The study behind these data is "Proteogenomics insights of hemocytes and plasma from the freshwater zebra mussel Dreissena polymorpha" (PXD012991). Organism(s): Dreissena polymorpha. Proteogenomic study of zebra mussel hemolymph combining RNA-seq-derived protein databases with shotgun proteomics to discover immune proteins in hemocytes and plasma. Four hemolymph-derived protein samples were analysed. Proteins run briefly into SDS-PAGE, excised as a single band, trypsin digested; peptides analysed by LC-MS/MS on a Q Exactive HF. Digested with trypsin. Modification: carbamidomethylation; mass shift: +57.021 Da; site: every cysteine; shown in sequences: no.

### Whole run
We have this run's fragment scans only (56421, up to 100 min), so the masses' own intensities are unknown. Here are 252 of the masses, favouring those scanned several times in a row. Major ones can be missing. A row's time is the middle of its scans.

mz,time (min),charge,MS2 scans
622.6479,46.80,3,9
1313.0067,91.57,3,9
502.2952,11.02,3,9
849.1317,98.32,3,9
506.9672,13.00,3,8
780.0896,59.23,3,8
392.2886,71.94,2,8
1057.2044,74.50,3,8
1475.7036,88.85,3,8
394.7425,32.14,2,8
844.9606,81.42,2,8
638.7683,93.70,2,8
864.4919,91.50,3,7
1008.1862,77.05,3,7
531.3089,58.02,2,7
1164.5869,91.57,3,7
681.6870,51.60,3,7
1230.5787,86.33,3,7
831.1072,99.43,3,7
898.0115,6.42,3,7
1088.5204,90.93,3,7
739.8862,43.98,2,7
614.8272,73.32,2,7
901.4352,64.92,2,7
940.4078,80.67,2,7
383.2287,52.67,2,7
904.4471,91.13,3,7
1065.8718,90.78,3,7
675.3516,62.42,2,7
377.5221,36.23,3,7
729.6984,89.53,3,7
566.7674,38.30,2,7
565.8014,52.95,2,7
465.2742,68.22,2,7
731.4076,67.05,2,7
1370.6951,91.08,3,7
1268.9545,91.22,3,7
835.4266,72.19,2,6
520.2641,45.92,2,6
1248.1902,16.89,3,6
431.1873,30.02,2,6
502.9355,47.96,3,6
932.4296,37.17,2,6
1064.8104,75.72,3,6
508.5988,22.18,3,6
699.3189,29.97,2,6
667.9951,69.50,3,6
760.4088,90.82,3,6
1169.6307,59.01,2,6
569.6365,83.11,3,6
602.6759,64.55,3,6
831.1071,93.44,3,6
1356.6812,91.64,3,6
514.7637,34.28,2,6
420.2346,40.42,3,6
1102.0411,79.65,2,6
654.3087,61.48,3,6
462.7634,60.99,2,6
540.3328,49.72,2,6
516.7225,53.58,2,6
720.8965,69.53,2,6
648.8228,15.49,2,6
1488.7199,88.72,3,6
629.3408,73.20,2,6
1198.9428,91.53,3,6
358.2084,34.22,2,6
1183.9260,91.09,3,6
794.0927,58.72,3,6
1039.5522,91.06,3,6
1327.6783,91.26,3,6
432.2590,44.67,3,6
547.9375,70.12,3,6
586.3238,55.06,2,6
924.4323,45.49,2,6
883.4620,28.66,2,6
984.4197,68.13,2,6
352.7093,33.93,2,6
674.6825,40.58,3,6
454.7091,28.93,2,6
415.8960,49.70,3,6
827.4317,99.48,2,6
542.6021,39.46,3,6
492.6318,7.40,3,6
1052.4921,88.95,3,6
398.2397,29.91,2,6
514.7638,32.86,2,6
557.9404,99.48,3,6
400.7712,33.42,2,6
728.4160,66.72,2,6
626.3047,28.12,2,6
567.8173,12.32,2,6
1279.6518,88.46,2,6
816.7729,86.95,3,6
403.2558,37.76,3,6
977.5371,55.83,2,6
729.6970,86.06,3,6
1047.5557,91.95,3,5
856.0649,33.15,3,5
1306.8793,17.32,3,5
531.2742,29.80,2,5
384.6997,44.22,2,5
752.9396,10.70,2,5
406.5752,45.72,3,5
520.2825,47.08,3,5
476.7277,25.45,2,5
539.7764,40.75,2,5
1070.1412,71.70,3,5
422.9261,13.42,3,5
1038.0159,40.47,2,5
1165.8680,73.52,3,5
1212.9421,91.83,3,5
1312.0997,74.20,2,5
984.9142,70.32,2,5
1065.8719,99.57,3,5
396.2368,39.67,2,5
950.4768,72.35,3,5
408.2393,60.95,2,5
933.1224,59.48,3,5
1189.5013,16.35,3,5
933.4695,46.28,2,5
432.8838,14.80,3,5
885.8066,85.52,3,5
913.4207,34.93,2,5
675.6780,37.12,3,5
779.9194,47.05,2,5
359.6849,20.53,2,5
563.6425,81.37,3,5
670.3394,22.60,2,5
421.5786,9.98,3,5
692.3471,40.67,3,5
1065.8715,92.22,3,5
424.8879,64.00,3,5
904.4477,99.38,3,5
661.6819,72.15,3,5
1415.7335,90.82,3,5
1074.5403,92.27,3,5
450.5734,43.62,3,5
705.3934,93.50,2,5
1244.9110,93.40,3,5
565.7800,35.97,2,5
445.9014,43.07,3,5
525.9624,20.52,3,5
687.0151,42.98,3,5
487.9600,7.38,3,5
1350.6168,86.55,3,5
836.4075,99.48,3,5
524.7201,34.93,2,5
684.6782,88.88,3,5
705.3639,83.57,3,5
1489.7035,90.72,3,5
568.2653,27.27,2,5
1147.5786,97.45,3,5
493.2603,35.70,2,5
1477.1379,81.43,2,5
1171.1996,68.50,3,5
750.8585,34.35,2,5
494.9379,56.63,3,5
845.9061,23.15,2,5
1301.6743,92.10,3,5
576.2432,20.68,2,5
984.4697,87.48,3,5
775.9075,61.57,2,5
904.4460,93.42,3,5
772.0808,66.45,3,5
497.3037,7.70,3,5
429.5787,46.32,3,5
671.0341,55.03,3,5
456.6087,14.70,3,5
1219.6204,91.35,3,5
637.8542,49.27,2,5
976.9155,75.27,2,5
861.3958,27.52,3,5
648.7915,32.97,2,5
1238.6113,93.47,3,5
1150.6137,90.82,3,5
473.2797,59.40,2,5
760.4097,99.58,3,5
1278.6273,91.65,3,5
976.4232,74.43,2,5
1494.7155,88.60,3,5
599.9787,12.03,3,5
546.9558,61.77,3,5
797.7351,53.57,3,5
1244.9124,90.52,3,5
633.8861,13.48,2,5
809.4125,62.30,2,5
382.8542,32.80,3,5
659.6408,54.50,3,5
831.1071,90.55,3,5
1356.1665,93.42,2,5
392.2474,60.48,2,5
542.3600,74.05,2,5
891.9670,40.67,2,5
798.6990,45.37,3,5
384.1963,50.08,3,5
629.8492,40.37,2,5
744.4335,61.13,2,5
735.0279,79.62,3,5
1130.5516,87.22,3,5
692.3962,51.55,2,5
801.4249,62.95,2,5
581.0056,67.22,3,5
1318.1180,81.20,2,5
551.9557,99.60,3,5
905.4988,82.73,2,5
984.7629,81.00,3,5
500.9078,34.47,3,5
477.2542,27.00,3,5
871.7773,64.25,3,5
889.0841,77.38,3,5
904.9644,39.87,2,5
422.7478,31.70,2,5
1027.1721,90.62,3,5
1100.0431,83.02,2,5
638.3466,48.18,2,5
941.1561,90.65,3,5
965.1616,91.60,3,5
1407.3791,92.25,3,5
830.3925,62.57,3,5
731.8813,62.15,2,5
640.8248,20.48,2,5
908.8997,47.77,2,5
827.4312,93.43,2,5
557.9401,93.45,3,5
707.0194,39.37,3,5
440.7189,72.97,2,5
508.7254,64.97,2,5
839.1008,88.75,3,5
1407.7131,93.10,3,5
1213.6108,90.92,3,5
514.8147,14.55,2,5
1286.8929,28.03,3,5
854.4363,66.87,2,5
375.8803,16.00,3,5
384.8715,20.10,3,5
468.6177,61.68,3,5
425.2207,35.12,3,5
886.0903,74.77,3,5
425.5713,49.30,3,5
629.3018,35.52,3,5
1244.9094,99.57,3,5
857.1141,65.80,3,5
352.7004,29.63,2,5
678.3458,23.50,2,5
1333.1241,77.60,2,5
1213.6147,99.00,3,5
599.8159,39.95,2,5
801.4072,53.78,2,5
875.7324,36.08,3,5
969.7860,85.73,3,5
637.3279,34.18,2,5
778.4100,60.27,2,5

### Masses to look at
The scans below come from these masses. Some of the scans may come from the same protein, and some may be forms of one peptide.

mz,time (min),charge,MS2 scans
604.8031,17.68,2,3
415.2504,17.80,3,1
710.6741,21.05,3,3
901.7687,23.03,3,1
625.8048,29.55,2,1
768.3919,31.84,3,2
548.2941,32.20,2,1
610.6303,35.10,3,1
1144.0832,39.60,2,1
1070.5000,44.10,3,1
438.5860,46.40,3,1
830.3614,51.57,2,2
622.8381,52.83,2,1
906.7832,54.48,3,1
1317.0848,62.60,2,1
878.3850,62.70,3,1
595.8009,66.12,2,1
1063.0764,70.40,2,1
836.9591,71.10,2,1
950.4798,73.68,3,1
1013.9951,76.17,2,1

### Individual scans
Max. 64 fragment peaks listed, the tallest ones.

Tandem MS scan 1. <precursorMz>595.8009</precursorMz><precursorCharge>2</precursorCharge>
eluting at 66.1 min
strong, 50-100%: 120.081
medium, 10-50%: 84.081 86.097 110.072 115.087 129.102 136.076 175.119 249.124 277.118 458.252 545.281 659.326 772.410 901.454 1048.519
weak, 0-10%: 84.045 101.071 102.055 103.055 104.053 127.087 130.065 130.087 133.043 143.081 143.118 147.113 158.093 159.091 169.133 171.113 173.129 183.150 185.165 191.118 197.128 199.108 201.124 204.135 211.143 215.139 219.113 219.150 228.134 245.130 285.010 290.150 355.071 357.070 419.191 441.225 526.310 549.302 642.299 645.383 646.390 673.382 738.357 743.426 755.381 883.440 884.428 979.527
Peak labels: 84.045 is E-H2O immonium, 86.097 is L/I immonium, 102.055 is E immonium, 115.087 is a2, 120.081 is F immonium, 143.081 is b2, 158.093 is y1-NH3, 159.091 is W immonium, 175.119 is y1, 191.118 is internal-AF-CO, 219.113 is internal-AF, 228.134 is internal-LN, 249.124 is internal-FE-CO, 277.118 is internal-FE, 290.150 is b3, 419.191 is b4, 441.225 is y3-NH3, 458.252 is y3, 545.281 is y4, 642.299 is y5-NH3, 659.326 is y5, 755.381 is y6-NH3, 772.410 is y6, 883.440 is y7-H2O, 884.428 is y7-NH3, 901.454 is y7, 1048.519 is y8
Likeliest peptide: AAFELNSPWR
Confidence: 99%

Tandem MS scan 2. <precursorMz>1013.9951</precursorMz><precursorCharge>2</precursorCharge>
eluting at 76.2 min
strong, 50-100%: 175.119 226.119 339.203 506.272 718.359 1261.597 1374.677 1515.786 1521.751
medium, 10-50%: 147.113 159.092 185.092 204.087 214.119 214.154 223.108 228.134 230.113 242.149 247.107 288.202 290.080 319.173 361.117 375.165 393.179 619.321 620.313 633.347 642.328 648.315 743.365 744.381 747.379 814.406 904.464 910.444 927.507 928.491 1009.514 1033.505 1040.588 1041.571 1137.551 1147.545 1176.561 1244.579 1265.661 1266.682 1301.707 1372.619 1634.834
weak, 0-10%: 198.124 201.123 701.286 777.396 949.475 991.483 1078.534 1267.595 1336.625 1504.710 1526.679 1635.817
Peak labels: 159.092 is W immonium, 175.119 is y1, 247.107 is b2-H2O, 319.173 is y3, 375.165 is b3-H2O, 393.179 is b3, 619.321 is y6, 904.464 is y8, 1033.505 is y9, 1147.545 is y10, 1244.579 is y11-NH3, 1261.597 is y11, 1374.677 is y12, 1504.710 is b12-H2O, 1521.751 is y13, 1634.834 is y14
Likeliest peptide: YTQIFINNEWVNSVSGR
Confidence: 90%

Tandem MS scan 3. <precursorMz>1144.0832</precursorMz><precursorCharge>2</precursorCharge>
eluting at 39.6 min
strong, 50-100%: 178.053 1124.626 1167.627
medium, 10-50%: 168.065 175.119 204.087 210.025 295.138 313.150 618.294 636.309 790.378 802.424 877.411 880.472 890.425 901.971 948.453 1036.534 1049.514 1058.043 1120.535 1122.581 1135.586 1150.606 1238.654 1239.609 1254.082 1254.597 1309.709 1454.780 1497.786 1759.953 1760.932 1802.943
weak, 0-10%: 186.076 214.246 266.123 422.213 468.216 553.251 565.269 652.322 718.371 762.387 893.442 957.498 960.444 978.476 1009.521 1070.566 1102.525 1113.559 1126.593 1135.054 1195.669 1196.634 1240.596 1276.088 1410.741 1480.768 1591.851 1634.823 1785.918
Peak labels: 175.119 is y1, 295.138 is internal-PSQ-H2O, 313.150 is internal-PSQ, 468.216 is b5-NH3, 565.269 is b6-NH3, 618.294 is internal-PSQPAH, 636.309 is b7-NH3, 762.387 is a8, 790.378 is b8, 802.424 is y8, 877.411 is b9, 893.442 is y18-NH3^2, 901.971 is y18^2, 957.498 is y19-NH3^2, 960.444 is b10-H2O, 978.476 is b10, 1009.521 is y20^2, 1049.514 is b11, 1058.043 is y21^2, 1070.566 is y10, 1102.525 is b12-H2O, 1120.535 is b12, 1135.586 is prec-NH3^2, 1150.606 is y11-NH3, 1167.627 is y11, 1238.654 is y12, 1309.709 is y13, 1410.741 is y14, 1480.768 is y15-NH3, 1497.786 is y15, 1634.823 is y16, 1785.918 is y18-NH3, 1802.943 is y18
Likeliest peptide: TAPSQPAHSTAAPPK[Carbamyl]PTGMGAIR
Confidence: 85%

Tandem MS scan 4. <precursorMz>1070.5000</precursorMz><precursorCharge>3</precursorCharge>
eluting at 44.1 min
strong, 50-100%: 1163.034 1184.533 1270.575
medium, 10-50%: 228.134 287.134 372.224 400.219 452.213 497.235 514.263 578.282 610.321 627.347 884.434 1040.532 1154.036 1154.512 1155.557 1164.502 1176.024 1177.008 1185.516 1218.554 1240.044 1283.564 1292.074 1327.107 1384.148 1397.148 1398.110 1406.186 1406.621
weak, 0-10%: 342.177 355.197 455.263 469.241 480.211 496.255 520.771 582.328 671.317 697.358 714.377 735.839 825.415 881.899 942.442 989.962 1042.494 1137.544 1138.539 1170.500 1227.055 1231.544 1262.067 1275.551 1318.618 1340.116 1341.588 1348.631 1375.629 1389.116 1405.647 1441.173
Peak labels: 228.134 is internal-NI, 287.134 is b3, 342.177 is internal-NIN, 372.224 is a4, 400.219 is b4, 455.263 is internal-NINL, 496.255 is b5-H2O, 497.235 is b5-NH3, 514.263 is b5, 520.771 is y9^2, 578.282 is y10^2, 610.321 is b6-NH3, 627.347 is b6, 671.317 is y12^2, 697.358 is b7-NH3, 714.377 is b7, 735.839 is y13^2, 825.415 is b8-NH3, 881.899 is y15^2, 884.434 is y8, 1040.532 is y9, 1137.544 is y10-H2O, 1138.539 is y10-NH3, 1155.557 is y10, 1176.024 is y20-NH3^2, 1184.533 is y20^2, 1240.044 is b22-H2O^2, 1270.575 is y11, 1283.564 is y22-NH3^2, 1292.074 is y22^2, 1340.116 is y23-NH3^2, 1348.631 is y23^2, 1405.647 is y24^2
Likeliest peptide: TANINLSQPSYSK[Carbamyl]YEEADDRGNVSHQSR
Confidence: 40%

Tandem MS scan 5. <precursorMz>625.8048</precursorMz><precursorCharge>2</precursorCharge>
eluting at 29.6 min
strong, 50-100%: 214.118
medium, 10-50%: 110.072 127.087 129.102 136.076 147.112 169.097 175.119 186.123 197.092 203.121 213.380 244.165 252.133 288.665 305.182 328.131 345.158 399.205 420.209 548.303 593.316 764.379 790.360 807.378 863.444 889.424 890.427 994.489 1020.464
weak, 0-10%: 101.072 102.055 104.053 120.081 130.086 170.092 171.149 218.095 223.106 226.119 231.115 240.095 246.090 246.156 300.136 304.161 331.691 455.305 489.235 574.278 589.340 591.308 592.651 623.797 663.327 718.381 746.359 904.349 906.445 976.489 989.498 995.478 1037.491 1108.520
Peak labels: 104.053 is M immonium, 129.102 is y1-H2O, 130.086 is y1-NH3, 147.112 is y1, 186.123 is a2, 197.092 is b2-NH3, 203.121 is internal-MV-CO, 214.118 is b2, 218.095 is internal-NM-CO, 231.115 is internal-MV, 246.090 is internal-NM, 305.182 is y3, 328.131 is b3-NH3, 345.158 is b3, 420.209 is y4, 574.278 is y5-NH3, 591.308 is y5, 790.360 is y7-NH3, 807.378 is y7, 889.424 is y8-NH3, 906.445 is y8, 1020.464 is y9-NH3, 1037.491 is y9
Likeliest peptide: VNMVTDK[Carbamyl]DTGK
Confidence: 55%

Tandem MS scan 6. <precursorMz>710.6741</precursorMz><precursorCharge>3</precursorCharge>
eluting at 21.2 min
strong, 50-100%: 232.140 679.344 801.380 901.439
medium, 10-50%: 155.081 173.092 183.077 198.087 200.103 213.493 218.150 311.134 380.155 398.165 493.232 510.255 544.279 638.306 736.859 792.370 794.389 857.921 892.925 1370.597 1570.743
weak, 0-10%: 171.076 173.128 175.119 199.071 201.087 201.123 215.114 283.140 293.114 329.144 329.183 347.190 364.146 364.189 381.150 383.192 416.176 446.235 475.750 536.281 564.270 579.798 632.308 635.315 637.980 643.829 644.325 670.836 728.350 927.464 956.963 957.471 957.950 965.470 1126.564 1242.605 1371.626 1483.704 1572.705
Peak labels: 173.092 is a2, 173.128 is internal-SI-CO, 175.119 is y1, 183.077 is b2-H2O, 200.103 is internal-AQ, 201.087 is b2, 201.123 is internal-SI, 215.114 is y2-NH3, 232.140 is y2, 311.134 is b3-H2O, 329.144 is b3, 329.183 is internal-QSI, 398.165 is b4-H2O, 416.176 is b4, 446.235 is y4, 475.750 is y8^2, 544.279 is y9^2, 579.798 is y10^2, 635.315 is y11-NH3^2, 643.829 is y11^2, 670.836 is y12-NH3^2, 679.344 is y12^2, 728.350 is y13-NH3^2, 736.859 is y13^2, 792.370 is y14-H2O^2, 794.389 is y7, 801.380 is y14^2, 857.921 is y15^2, 892.925 is y16-NH3^2, 901.439 is y16^2, 956.963 is y17-NH3^2, 957.471 is y17-NH3^2+i, 965.470 is y17^2, 1570.743 is b14
Likeliest peptide: EAQSIEDAQAHRPHNVDGR
Confidence: 99%

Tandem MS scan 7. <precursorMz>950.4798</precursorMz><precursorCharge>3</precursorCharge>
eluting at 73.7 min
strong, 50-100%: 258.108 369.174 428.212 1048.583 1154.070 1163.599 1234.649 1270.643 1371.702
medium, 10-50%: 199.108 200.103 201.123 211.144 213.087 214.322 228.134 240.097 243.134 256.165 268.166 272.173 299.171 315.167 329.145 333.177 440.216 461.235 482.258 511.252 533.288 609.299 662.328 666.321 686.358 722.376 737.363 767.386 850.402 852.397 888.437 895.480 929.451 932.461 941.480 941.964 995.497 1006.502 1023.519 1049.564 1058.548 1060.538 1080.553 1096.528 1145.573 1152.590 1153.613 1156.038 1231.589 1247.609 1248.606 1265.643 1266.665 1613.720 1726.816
Peak labels: 228.134 is internal-LGG, 268.166 is internal-IPG, 299.171 is b3, 315.167 is y3-H2O, 329.145 is internal-AQE, 333.177 is y3, 369.174 is internal-PGVD, 428.212 is b4, 482.258 is internal-PGVDI, 533.288 is y5, 662.328 is y6, 995.497 is y9, 1096.528 is y21-H2O^2, 1145.573 is y22-NH3^2, 1154.070 is y22^2, 1247.609 is y11, 1248.606 is y11+i, 1613.720 is y15, 1726.816 is y16
Likeliest peptide: VAQEIPGVDIVLGGHDHDYGIETVEGK via the M+2 peak
Confidence: 90%

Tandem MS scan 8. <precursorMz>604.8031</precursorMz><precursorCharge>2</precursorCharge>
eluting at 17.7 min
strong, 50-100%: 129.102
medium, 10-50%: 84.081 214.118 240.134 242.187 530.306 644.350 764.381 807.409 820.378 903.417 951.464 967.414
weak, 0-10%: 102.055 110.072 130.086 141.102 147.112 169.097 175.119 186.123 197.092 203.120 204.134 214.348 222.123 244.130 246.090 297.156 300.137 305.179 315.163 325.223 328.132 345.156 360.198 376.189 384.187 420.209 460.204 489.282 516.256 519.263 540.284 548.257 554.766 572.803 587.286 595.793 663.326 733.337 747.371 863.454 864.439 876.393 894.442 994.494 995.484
Peak labels: 84.081 is K-NH3 immonium, 129.102 is y1-H2O, 130.086 is y1-NH3, 147.112 is y1, 186.123 is a2, 197.092 is b2-NH3, 204.134 is y2, 214.118 is b2, 305.179 is y3, 328.132 is b3-NH3, 345.156 is b3, 420.209 is y4, 460.204 is internal-TDKD, 554.766 is y10^2, 595.793 is prec-NH3^2, 663.326 is y6, 764.381 is y7, 863.454 is y8, 903.417 is b8, 994.494 is y9
Likeliest peptide: VNMVTDKDTGK via the M+1 peak
Confidence: 99%

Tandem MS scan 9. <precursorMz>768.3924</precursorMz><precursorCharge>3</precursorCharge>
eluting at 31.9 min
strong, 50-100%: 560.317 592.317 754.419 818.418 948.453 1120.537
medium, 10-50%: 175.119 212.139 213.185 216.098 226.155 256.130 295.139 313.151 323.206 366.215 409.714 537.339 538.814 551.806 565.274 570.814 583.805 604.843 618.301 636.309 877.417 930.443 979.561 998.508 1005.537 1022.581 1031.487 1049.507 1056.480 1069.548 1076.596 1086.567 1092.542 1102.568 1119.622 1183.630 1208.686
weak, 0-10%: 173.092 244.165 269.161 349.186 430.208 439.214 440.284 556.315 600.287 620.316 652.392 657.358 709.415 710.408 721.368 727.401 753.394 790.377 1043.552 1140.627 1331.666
Peak labels: 173.092 is b2, 175.119 is y1, 256.130 is internal-APS, 295.139 is internal-PSQ-H2O, 313.151 is internal-PSQ, 366.215 is internal-PPK[Carbamyl], 409.714 is y8^2, 430.208 is b9-H2O^2, 439.214 is b9^2, 560.317 is y11-CH4SO^2, 565.274 is internal-PAHSTA, 583.805 is y11-NH3^2, 592.317 is y11^2, 600.287 is b13-H2O^2, 618.301 is internal-PSQPAH, 620.316 is y6, 636.309 is b7-NH3, 721.368 is y7, 754.419 is y8-CH4SO, 790.377 is b8, 818.418 is y8, 877.417 is b9, 1022.581 is y10-CH4SO, 1031.487 is b11-H2O, 1049.507 is b11, 1069.548 is y10-NH3, 1086.567 is y10, 1092.542 is y22-H2O^2, 1119.622 is y11-CH4SO, 1120.537 is b12, 1183.630 is y11
Likeliest peptide: TAPSQPAHSTAAPPK[Carbamyl]PTGM[Oxidation]GAIR
Confidence: 40%

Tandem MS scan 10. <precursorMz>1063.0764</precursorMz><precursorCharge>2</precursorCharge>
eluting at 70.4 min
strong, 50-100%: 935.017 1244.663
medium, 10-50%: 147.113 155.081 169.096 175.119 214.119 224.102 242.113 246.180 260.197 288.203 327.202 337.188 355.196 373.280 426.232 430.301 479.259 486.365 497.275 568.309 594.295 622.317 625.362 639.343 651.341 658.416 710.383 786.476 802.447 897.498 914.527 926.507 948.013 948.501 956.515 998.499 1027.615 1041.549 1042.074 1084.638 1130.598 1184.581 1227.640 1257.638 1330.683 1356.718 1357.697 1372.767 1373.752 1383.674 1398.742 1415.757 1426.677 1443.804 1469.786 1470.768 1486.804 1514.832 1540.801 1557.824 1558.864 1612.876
Peak labels: 147.113 is y1, 155.081 is internal-PG, 214.119 is b2, 224.102 is internal-PGS-H2O, 242.113 is internal-PGS, 260.197 is y2, 355.196 is internal-PGSL, 373.280 is y3, 426.232 is internal-PGSLA, 486.365 is y4, 497.275 is internal-PGSLAA, 568.309 is b6, 622.317 is b7-NH3, 639.343 is b7, 658.416 is y6, 710.383 is b8, 786.476 is y7, 897.498 is y8-NH3, 914.527 is y8, 948.013 is y18-NH3^2, 956.515 is y18^2, 1027.615 is y9, 1084.638 is y10, 1227.640 is y11-NH3, 1244.663 is y11, 1398.742 is y12-NH3, 1415.757 is y12, 1469.786 is y13-NH3, 1486.804 is y13, 1540.801 is y14-NH3, 1557.824 is y14
Likeliest peptide: VNPGSLAAK[Carbamyl]CGLQQGDIILK
Confidence: 90%

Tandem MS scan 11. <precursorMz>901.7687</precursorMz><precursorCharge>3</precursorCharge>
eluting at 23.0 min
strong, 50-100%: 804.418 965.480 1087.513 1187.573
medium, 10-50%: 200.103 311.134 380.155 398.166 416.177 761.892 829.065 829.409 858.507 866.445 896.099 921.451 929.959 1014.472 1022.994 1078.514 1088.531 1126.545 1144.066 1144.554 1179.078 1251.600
Peak labels: 200.103 is internal-AQ, 311.134 is b3-H2O, 398.166 is b4-H2O, 416.177 is b4, 761.892 is y13^2, 804.418 is y7, 921.451 is y16-NH3^2, 929.959 is y16^2, 965.480 is y17^2, 1014.472 is y18-NH3^2, 1022.994 is y18^2, 1078.514 is y19-H2O^2, 1087.513 is y19^2, 1144.066 is y20^2, 1187.573 is y21^2, 1251.600 is y22^2
Likeliest peptide: EAQSIEDAQAHRPHNVDGREVESK via the M+1 peak
Confidence: 90%

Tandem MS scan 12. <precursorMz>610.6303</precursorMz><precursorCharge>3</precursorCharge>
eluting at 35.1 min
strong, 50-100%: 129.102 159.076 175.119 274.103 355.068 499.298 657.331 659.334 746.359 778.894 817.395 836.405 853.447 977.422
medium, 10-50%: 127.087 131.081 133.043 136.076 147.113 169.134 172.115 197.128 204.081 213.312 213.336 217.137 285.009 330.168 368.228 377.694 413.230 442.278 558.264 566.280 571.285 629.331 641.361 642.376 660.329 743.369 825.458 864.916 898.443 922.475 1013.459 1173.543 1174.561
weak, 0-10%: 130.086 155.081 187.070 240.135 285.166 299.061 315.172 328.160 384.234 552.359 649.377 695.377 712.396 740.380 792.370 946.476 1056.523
Peak labels: 127.087 is internal-GP-CO, 131.081 is a2, 133.043 is C(cam) immonium, 155.081 is internal-GP, 159.076 is b2, 169.134 is internal-VP-CO, 175.119 is y1, 187.070 is internal-DA, 197.128 is internal-VP, 274.103 is b3, 285.166 is internal-AGR, 330.168 is y6^2, 368.228 is y3-NH3, 377.694 is b8^2, 384.234 is internal-AGRV, 442.278 is y4, 499.298 is y5, 558.264 is b6, 657.331 is b7, 659.334 is y6, 743.369 is y14^2, 746.359 is y7, 778.894 is y15^2, 817.395 is y8, 825.458 is a9, 836.405 is y16^2, 853.447 is b9, 864.916 is y17^2, 977.422 is y9, 1173.543 is y11
Likeliest peptide: TGDAGRVPVCASCGGPIR
Confidence: 99%

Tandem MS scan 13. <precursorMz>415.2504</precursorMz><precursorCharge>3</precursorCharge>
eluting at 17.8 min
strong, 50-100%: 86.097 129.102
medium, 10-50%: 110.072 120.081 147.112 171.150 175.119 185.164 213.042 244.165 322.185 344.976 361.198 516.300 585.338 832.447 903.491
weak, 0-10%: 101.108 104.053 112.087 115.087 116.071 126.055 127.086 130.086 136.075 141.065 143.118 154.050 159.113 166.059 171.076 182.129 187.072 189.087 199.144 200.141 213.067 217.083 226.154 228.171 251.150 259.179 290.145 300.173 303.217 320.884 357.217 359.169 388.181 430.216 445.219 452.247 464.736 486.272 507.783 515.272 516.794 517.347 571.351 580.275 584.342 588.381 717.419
Peak labels: 86.097 is L/I immonium, 101.108 is K immonium, 112.087 is R-NH3 immonium, 175.119 is y1, 185.164 is a2, 200.141 is y3-NH3^2, 259.179 is y4^2, 303.217 is y2, 452.247 is y8^2, 507.783 is y9-NH3^2, 516.300 is y9^2, 517.347 is y4, 571.351 is y5-NH3, 588.381 is y5, 717.419 is y6, 832.447 is y7, 903.491 is y8
Likeliest peptide: IVKADEATIKR
Confidence: 99%

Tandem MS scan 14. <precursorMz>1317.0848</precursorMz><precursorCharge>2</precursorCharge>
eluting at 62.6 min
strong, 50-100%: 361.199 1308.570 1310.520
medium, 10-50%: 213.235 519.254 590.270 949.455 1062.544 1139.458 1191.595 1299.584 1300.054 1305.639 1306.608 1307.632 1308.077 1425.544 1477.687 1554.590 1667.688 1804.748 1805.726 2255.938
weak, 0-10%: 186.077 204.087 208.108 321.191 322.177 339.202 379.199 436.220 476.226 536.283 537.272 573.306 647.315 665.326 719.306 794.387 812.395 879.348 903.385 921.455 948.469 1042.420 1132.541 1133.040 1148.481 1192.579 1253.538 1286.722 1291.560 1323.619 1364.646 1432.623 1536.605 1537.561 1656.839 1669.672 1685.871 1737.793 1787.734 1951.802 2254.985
Peak labels: 208.108 is b2-H2O, 321.191 is b3-H2O, 322.177 is b3-NH3, 339.202 is b3, 361.199 is y2, 379.199 is b4-NH3, 436.220 is b5-NH3, 476.226 is y3, 536.283 is b6-H2O, 537.272 is b6-NH3, 590.270 is y4, 665.326 is b7-NH3, 719.306 is y5, 812.395 is b8-NH3, 879.348 is y6, 948.469 is b9-H2O, 949.455 is b9-NH3, 1042.420 is y7, 1062.544 is b10-NH3, 1139.458 is y8, 1191.595 is b11-NH3, 1305.639 is b12-H2O, 1306.608 is b12-NH3, 1308.077 is prec-H2O^2, 1308.570 is prec-NH3^2, 1310.520 is y10, 1323.619 is b12, 1425.544 is y11, 1477.687 is b14-NH3, 1537.561 is y12-NH3, 1554.590 is y12, 1667.688 is y13, 1737.793 is b16-NH3, 1804.748 is y14, 1951.802 is y15, 2255.938 is b20-NH3
Likeliest peptide: QPIGGTQFHLEDGNPYCENDWR
Confidence: 90%

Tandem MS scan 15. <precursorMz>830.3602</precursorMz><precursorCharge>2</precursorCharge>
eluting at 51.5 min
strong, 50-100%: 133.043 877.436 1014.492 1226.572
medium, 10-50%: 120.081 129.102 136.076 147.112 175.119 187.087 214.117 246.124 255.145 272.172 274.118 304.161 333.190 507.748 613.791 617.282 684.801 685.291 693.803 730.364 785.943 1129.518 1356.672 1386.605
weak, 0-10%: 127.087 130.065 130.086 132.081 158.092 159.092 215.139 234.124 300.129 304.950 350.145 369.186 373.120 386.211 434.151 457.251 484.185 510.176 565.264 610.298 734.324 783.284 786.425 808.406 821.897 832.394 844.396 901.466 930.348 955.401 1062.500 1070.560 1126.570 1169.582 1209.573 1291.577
Peak labels: 120.081 is F immonium, 133.043 is C(cam) immonium, 158.092 is y1-NH3, 159.092 is W immonium, 175.119 is y1, 246.124 is a2, 255.145 is y2-NH3, 272.172 is y2, 274.118 is b2, 350.145 is internal-PDH, 369.186 is y3-NH3, 373.120 is internal-CPD, 386.211 is y3, 434.151 is b3, 457.251 is y4, 507.748 is y8^2, 510.176 is internal-CPDH, 565.264 is y9^2, 610.298 is internal-PDHFI, 613.791 is y10^2, 617.282 is y5, 684.801 is y11-H2O^2, 685.291 is y11-NH3^2, 693.803 is y11^2, 730.364 is y6, 783.284 is b6, 877.436 is y7, 930.348 is b7, 1014.492 is y8, 1129.518 is y9, 1226.572 is y10, 1386.605 is y11
Likeliest peptide: SWCPDHFICANPR
Confidence: 99%

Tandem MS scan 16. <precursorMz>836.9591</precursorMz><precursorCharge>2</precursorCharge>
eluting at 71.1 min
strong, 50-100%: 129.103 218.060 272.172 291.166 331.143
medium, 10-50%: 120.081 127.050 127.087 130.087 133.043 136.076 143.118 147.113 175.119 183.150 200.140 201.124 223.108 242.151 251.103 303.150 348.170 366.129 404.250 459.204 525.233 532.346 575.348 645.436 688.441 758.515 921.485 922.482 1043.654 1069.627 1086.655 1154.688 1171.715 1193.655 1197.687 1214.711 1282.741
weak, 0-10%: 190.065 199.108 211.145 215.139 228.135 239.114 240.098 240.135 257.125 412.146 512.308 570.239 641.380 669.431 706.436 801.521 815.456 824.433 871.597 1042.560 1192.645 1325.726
Peak labels: 129.103 is y1-H2O, 130.087 is y1-NH3, 133.043 is a1, 147.113 is y1, 190.065 is a2, 218.060 is b2, 242.151 is internal-LQ, 257.125 is internal-QQ, 291.166 is y3, 303.150 is a3, 331.143 is b3, 404.250 is y4, 459.204 is b4, 570.239 is b5-NH3, 575.348 is y5, 688.441 is y6, 801.521 is y7, 1069.627 is y10-NH3, 1086.655 is y10, 1197.687 is y11-NH3, 1214.711 is y11
Likeliest peptide: CGLQQGDIILK[Carbamyl]IGSK
Confidence: 40%

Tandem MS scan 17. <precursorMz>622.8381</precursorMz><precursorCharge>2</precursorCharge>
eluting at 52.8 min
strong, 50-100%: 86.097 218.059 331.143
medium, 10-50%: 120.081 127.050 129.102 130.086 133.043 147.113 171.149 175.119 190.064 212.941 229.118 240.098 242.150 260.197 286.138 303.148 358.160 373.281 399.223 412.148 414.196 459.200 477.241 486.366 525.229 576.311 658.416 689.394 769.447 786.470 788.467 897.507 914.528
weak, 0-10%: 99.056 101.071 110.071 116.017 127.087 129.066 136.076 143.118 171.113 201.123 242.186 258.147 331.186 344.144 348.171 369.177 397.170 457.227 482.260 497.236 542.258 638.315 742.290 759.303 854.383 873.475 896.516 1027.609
Compared with scan 10, this peptide measures about 880.48 Da lighter. Shared peaks include that scan's y1, y2, y3, y4, y6, y7, y8 and y9.
Peak labels: 86.097 is L/I immonium, 101.071 is Q immonium, 129.102 is y1-H2O, 130.086 is y1-NH3, 133.043 is a1, 143.118 is internal-GL-CO, 147.113 is y1, 171.113 is internal-GL, 190.064 is a2, 201.123 is internal-DI-CO, 218.059 is b2, 229.118 is internal-DI, 242.150 is internal-LQ, 242.186 is y2-H2O, 260.197 is y2, 286.138 is internal-GDI, 303.148 is a3, 331.143 is b3, 373.281 is y3, 399.223 is internal-GDII, 414.196 is internal-QGDI, 459.200 is b4, 486.366 is y4, 658.416 is y6, 759.303 is b7, 769.447 is y7-NH3, 786.470 is y7, 854.383 is b8-H2O, 896.516 is y8-H2O, 897.507 is y8-NH3, 914.528 is y8, 1027.609 is y9
Likeliest peptide: CGLQQGDIILK
Confidence: 99%

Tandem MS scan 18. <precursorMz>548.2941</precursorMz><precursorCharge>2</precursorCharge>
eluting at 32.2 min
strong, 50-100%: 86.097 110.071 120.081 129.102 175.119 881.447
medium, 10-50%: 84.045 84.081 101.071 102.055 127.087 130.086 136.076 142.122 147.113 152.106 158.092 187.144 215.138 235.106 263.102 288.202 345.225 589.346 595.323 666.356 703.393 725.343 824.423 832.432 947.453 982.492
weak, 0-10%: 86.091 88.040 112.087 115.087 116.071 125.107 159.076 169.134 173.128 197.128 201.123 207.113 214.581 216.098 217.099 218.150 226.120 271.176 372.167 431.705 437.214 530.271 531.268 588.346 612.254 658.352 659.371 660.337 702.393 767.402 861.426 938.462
Peak labels: 86.097 is L/I immonium, 112.087 is R-NH3 immonium, 136.076 is Y immonium, 158.092 is y1-NH3, 175.119 is y1, 187.144 is a2, 197.128 is b2-H2O, 215.138 is b2, 216.098 is internal-TGG, 595.323 is y5, 666.356 is y6, 767.402 is y7, 824.423 is y8, 881.447 is y9, 982.492 is y10
Likeliest peptide: LTGGTASAYVR
Confidence: 99%

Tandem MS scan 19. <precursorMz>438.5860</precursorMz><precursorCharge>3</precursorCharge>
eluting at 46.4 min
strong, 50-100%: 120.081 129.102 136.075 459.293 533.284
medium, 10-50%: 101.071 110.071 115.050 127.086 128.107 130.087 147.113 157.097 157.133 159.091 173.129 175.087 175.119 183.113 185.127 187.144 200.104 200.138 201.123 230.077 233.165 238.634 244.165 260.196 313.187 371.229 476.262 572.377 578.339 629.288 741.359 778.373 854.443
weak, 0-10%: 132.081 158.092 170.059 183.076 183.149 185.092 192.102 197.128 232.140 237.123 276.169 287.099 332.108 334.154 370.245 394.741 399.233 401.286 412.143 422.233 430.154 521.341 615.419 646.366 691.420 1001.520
Peak labels: 101.071 is Q immonium, 129.102 is y1-H2O, 130.087 is y1-NH3, 147.113 is y1, 183.113 is b2-NH3, 200.138 is b2, 260.196 is y2, 313.187 is internal-IAQ, 370.245 is y3-H2O, 371.229 is y3-NH3, 399.233 is b4, 430.154 is internal-QADD, 459.293 is y4, 572.377 is y5, 629.288 is b6
Likeliest peptide: AKQADDIIAQLK
Confidence: 99%
Likely co-fragmented peptide: GGDLGPFGR [z=2] - 115.050 is b2, 175.119 is y1, 230.077 is b3, 232.140 is y2, 476.262 is y4, 533.284 is y5, 646.366 is y6

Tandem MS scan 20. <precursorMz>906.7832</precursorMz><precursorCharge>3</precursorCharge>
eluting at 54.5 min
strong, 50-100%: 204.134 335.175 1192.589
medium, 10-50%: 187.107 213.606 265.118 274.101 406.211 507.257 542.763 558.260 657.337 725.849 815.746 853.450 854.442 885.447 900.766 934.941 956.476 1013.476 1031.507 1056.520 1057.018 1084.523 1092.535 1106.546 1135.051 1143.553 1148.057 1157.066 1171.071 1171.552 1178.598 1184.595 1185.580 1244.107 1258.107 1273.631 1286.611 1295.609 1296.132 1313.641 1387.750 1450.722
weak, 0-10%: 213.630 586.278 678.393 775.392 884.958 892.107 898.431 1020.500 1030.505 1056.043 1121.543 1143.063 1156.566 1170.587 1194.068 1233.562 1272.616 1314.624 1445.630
Against scan 12, the neutral mass is about 888.46 Da heavier. Recurring here: scan 12's b3, b6, b7 and b9. Moved by the same mass: scan 12's y5 to 1387.750 (y14 here).
Peak labels: 187.107 is y2-NH3, 204.134 is y2, 274.101 is b3, 335.175 is y3, 406.211 is y4, 507.257 is y5, 542.763 is b11^2, 558.260 is b6, 586.278 is b12^2, 657.337 is b7, 815.746 is y24^3, 853.450 is b9, 900.766 is prec-H2O^3, 934.941 is b19^2, 1013.476 is b10, 1031.507 is y20^2, 1056.520 is a11, 1057.018 is b21^2, 1084.523 is b11, 1106.546 is b22^2, 1143.553 is a12, 1148.057 is b23-H2O^2, 1157.066 is b23^2, 1171.552 is b12, 1178.598 is y23-H2O^2, 1192.589 is b24^2, 1258.107 is b25^2, 1286.611 is b26^2, 1387.750 is y14, 1445.630 is b15
Likeliest peptide: TGDAGRVPVCASCGGPIRGPFVTAMGK
Confidence: 99%
Likely co-fragmented peptide: TYVHEDIYDEFVKR [z=2] - 265.118 is b2, 678.393 is y5, 956.476 is y7, 1184.595 is y9, 1313.641 is y10

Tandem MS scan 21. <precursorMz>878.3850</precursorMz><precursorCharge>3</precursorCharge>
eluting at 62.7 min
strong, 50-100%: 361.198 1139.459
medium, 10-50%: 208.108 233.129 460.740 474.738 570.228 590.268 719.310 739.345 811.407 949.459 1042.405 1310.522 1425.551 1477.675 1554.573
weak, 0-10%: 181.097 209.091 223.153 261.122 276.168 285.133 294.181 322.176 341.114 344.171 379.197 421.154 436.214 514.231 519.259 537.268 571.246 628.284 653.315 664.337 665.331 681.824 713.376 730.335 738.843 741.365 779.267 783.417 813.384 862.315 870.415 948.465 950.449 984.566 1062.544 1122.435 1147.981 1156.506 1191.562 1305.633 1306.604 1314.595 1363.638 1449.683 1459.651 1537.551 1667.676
Same neutral mass as scan 14, at another charge and at about the same time. The peaks in common include that scan's y2, y4, y5, y7, y8, y10, y11 and y13.
Peak labels: 208.108 is b2-H2O, 209.091 is b2-NH3, 233.129 is internal-PY-CO, 261.122 is internal-PY, 285.133 is internal-FH, 322.176 is b3-NH3, 344.171 is y2-NH3, 361.198 is y2, 379.197 is b4-NH3, 421.154 is internal-PYC, 474.738 is b9-H2O^2, 537.268 is b6-NH3, 570.228 is y8^2, 590.268 is y4, 653.315 is b12-H2O^2, 664.337 is b7-H2O, 665.331 is b7-NH3, 681.824 is b13-H2O^2, 719.310 is y5, 738.843 is b14-H2O^2, 739.345 is b14-NH3^2, 779.267 is internal-PYCEND, 811.407 is b8-H2O, 862.315 is y6-NH3, 948.465 is b9-H2O, 949.459 is b9-NH3, 1042.405 is y7, 1062.544 is b10-NH3, 1122.435 is y8-NH3, 1139.459 is y8, 1147.981 is y19^2, 1305.633 is b12-H2O, 1306.604 is b12-NH3, 1310.522 is y10, 1363.638 is b13-NH3, 1425.551 is y11, 1477.675 is b14-NH3, 1667.676 is y13
Likeliest peptide: QPIGGTQFHLEDGNPYCENDWR
Confidence: 90%

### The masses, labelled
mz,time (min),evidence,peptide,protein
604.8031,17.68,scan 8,VNMVTDKDTGK via the M+1 peak,RRM domain-containing protein (A0A9D4J5B4)
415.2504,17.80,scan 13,IVKADEATIKR,Uncharacterized protein (A0A9D4EDT3)
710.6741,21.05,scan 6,EAQSIEDAQAHRPHNVDGR,RRM domain-containing protein (A0A9D4J5B4)
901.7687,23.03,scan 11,EAQSIEDAQAHRPHNVDGREVESK via the M+1 peak,RRM domain-containing protein (A0A9D4J5B4)
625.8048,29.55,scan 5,VNMVTDK[Carbamyl]DTGK (uncertain),"RRM domain-containing protein (A0A9D4J5B4), if the peptide is right"
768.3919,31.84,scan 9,TAPSQPAHSTAAPPK[Carbamyl]PTGM[Oxidation]GAIR (only a guess),"PDZ and LIM domain protein Zasp (A0A9D4RGT9), if the peptide is right"
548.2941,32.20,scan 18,LTGGTASAYVR,Uncharacterized protein (A0A9D4EDT3)
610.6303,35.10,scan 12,TGDAGRVPVCASCGGPIR,PDZ and LIM domain protein Zasp (A0A9D4RGT9)
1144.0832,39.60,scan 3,TAPSQPAHSTAAPPK[Carbamyl]PTGMGAIR,PDZ and LIM domain protein Zasp (A0A9D4RGT9)
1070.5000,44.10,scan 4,TANINLSQPSYSK[Carbamyl]YEEADDRGNVSHQSR (only a guess),"PDZ and LIM domain protein Zasp (A0A9D4RGT9), if the peptide is right"
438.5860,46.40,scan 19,AKQADDIIAQLK,tRNA-binding domain-containing protein (A0A9D4C5N4)
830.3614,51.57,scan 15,SWCPDHFICANPR,PDZ and LIM domain protein Zasp (A0A9D4RGT9)
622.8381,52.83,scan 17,CGLQQGDIILK,PDZ and LIM domain protein Zasp (A0A9D4RGT9)
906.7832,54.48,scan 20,TGDAGRVPVCASCGGPIRGPFVTAMGK,PDZ and LIM domain protein Zasp (A0A9D4RGT9)
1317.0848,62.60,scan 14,QPIGGTQFHLEDGNPYCENDWR,PDZ and LIM domain protein Zasp (A0A9D4RGT9)
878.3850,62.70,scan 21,QPIGGTQFHLEDGNPYCENDWR,PDZ and LIM domain protein Zasp (A0A9D4RGT9)
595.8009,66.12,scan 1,AAFELNSPWR,Omega-crystallin (A0A9D4K2E0)
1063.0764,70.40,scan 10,VNPGSLAAK[Carbamyl]CGLQQGDIILK,PDZ and LIM domain protein Zasp (A0A9D4RGT9)
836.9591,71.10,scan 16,CGLQQGDIILK[Carbamyl]IGSK (only a guess),"PDZ and LIM domain protein Zasp (A0A9D4RGT9), if the peptide is right"
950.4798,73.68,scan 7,VAQEIPGVDIVLGGHDHDYGIETVEGK via the M+2 peak,Uncharacterized protein (A0A9D4EDT3)
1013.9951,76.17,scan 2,YTQIFINNEWVNSVSGR,Omega-crystallin (A0A9D4K2E0)

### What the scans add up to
- Scans 1 and 2: 2 peptides of Omega-crystallin (DPMN_103498, A0A9D4K2E0). These scans cover residues 17-33 and 66-75 of its 496 residues.
- Scans 3, 10, 12, 14, 15, 17, 20 and 21: 7 peptides of PDZ and LIM domain protein Zasp (DPMN_030916, A0A9D4RGT9). These scans cover residues 1-20, 253-275, 285-324 and 386-407 of its 468 residues. Scans 4, 9 and 16 may belong here too.
- Scans 6, 8 and 11: 3 peptides of RRM domain-containing protein (DPMN_153994, A0A9D4J5B4). These scans cover residues 65-88 and 135-145 of its 201 residues. Scan 5 may belong here too.
- Scans 7, 13 and 18: 3 peptides of Uncharacterized protein (DPMN_177718, A0A9D4EDT3). These scans cover residues 194-220, 625-635 and 657-667 of its 724 residues.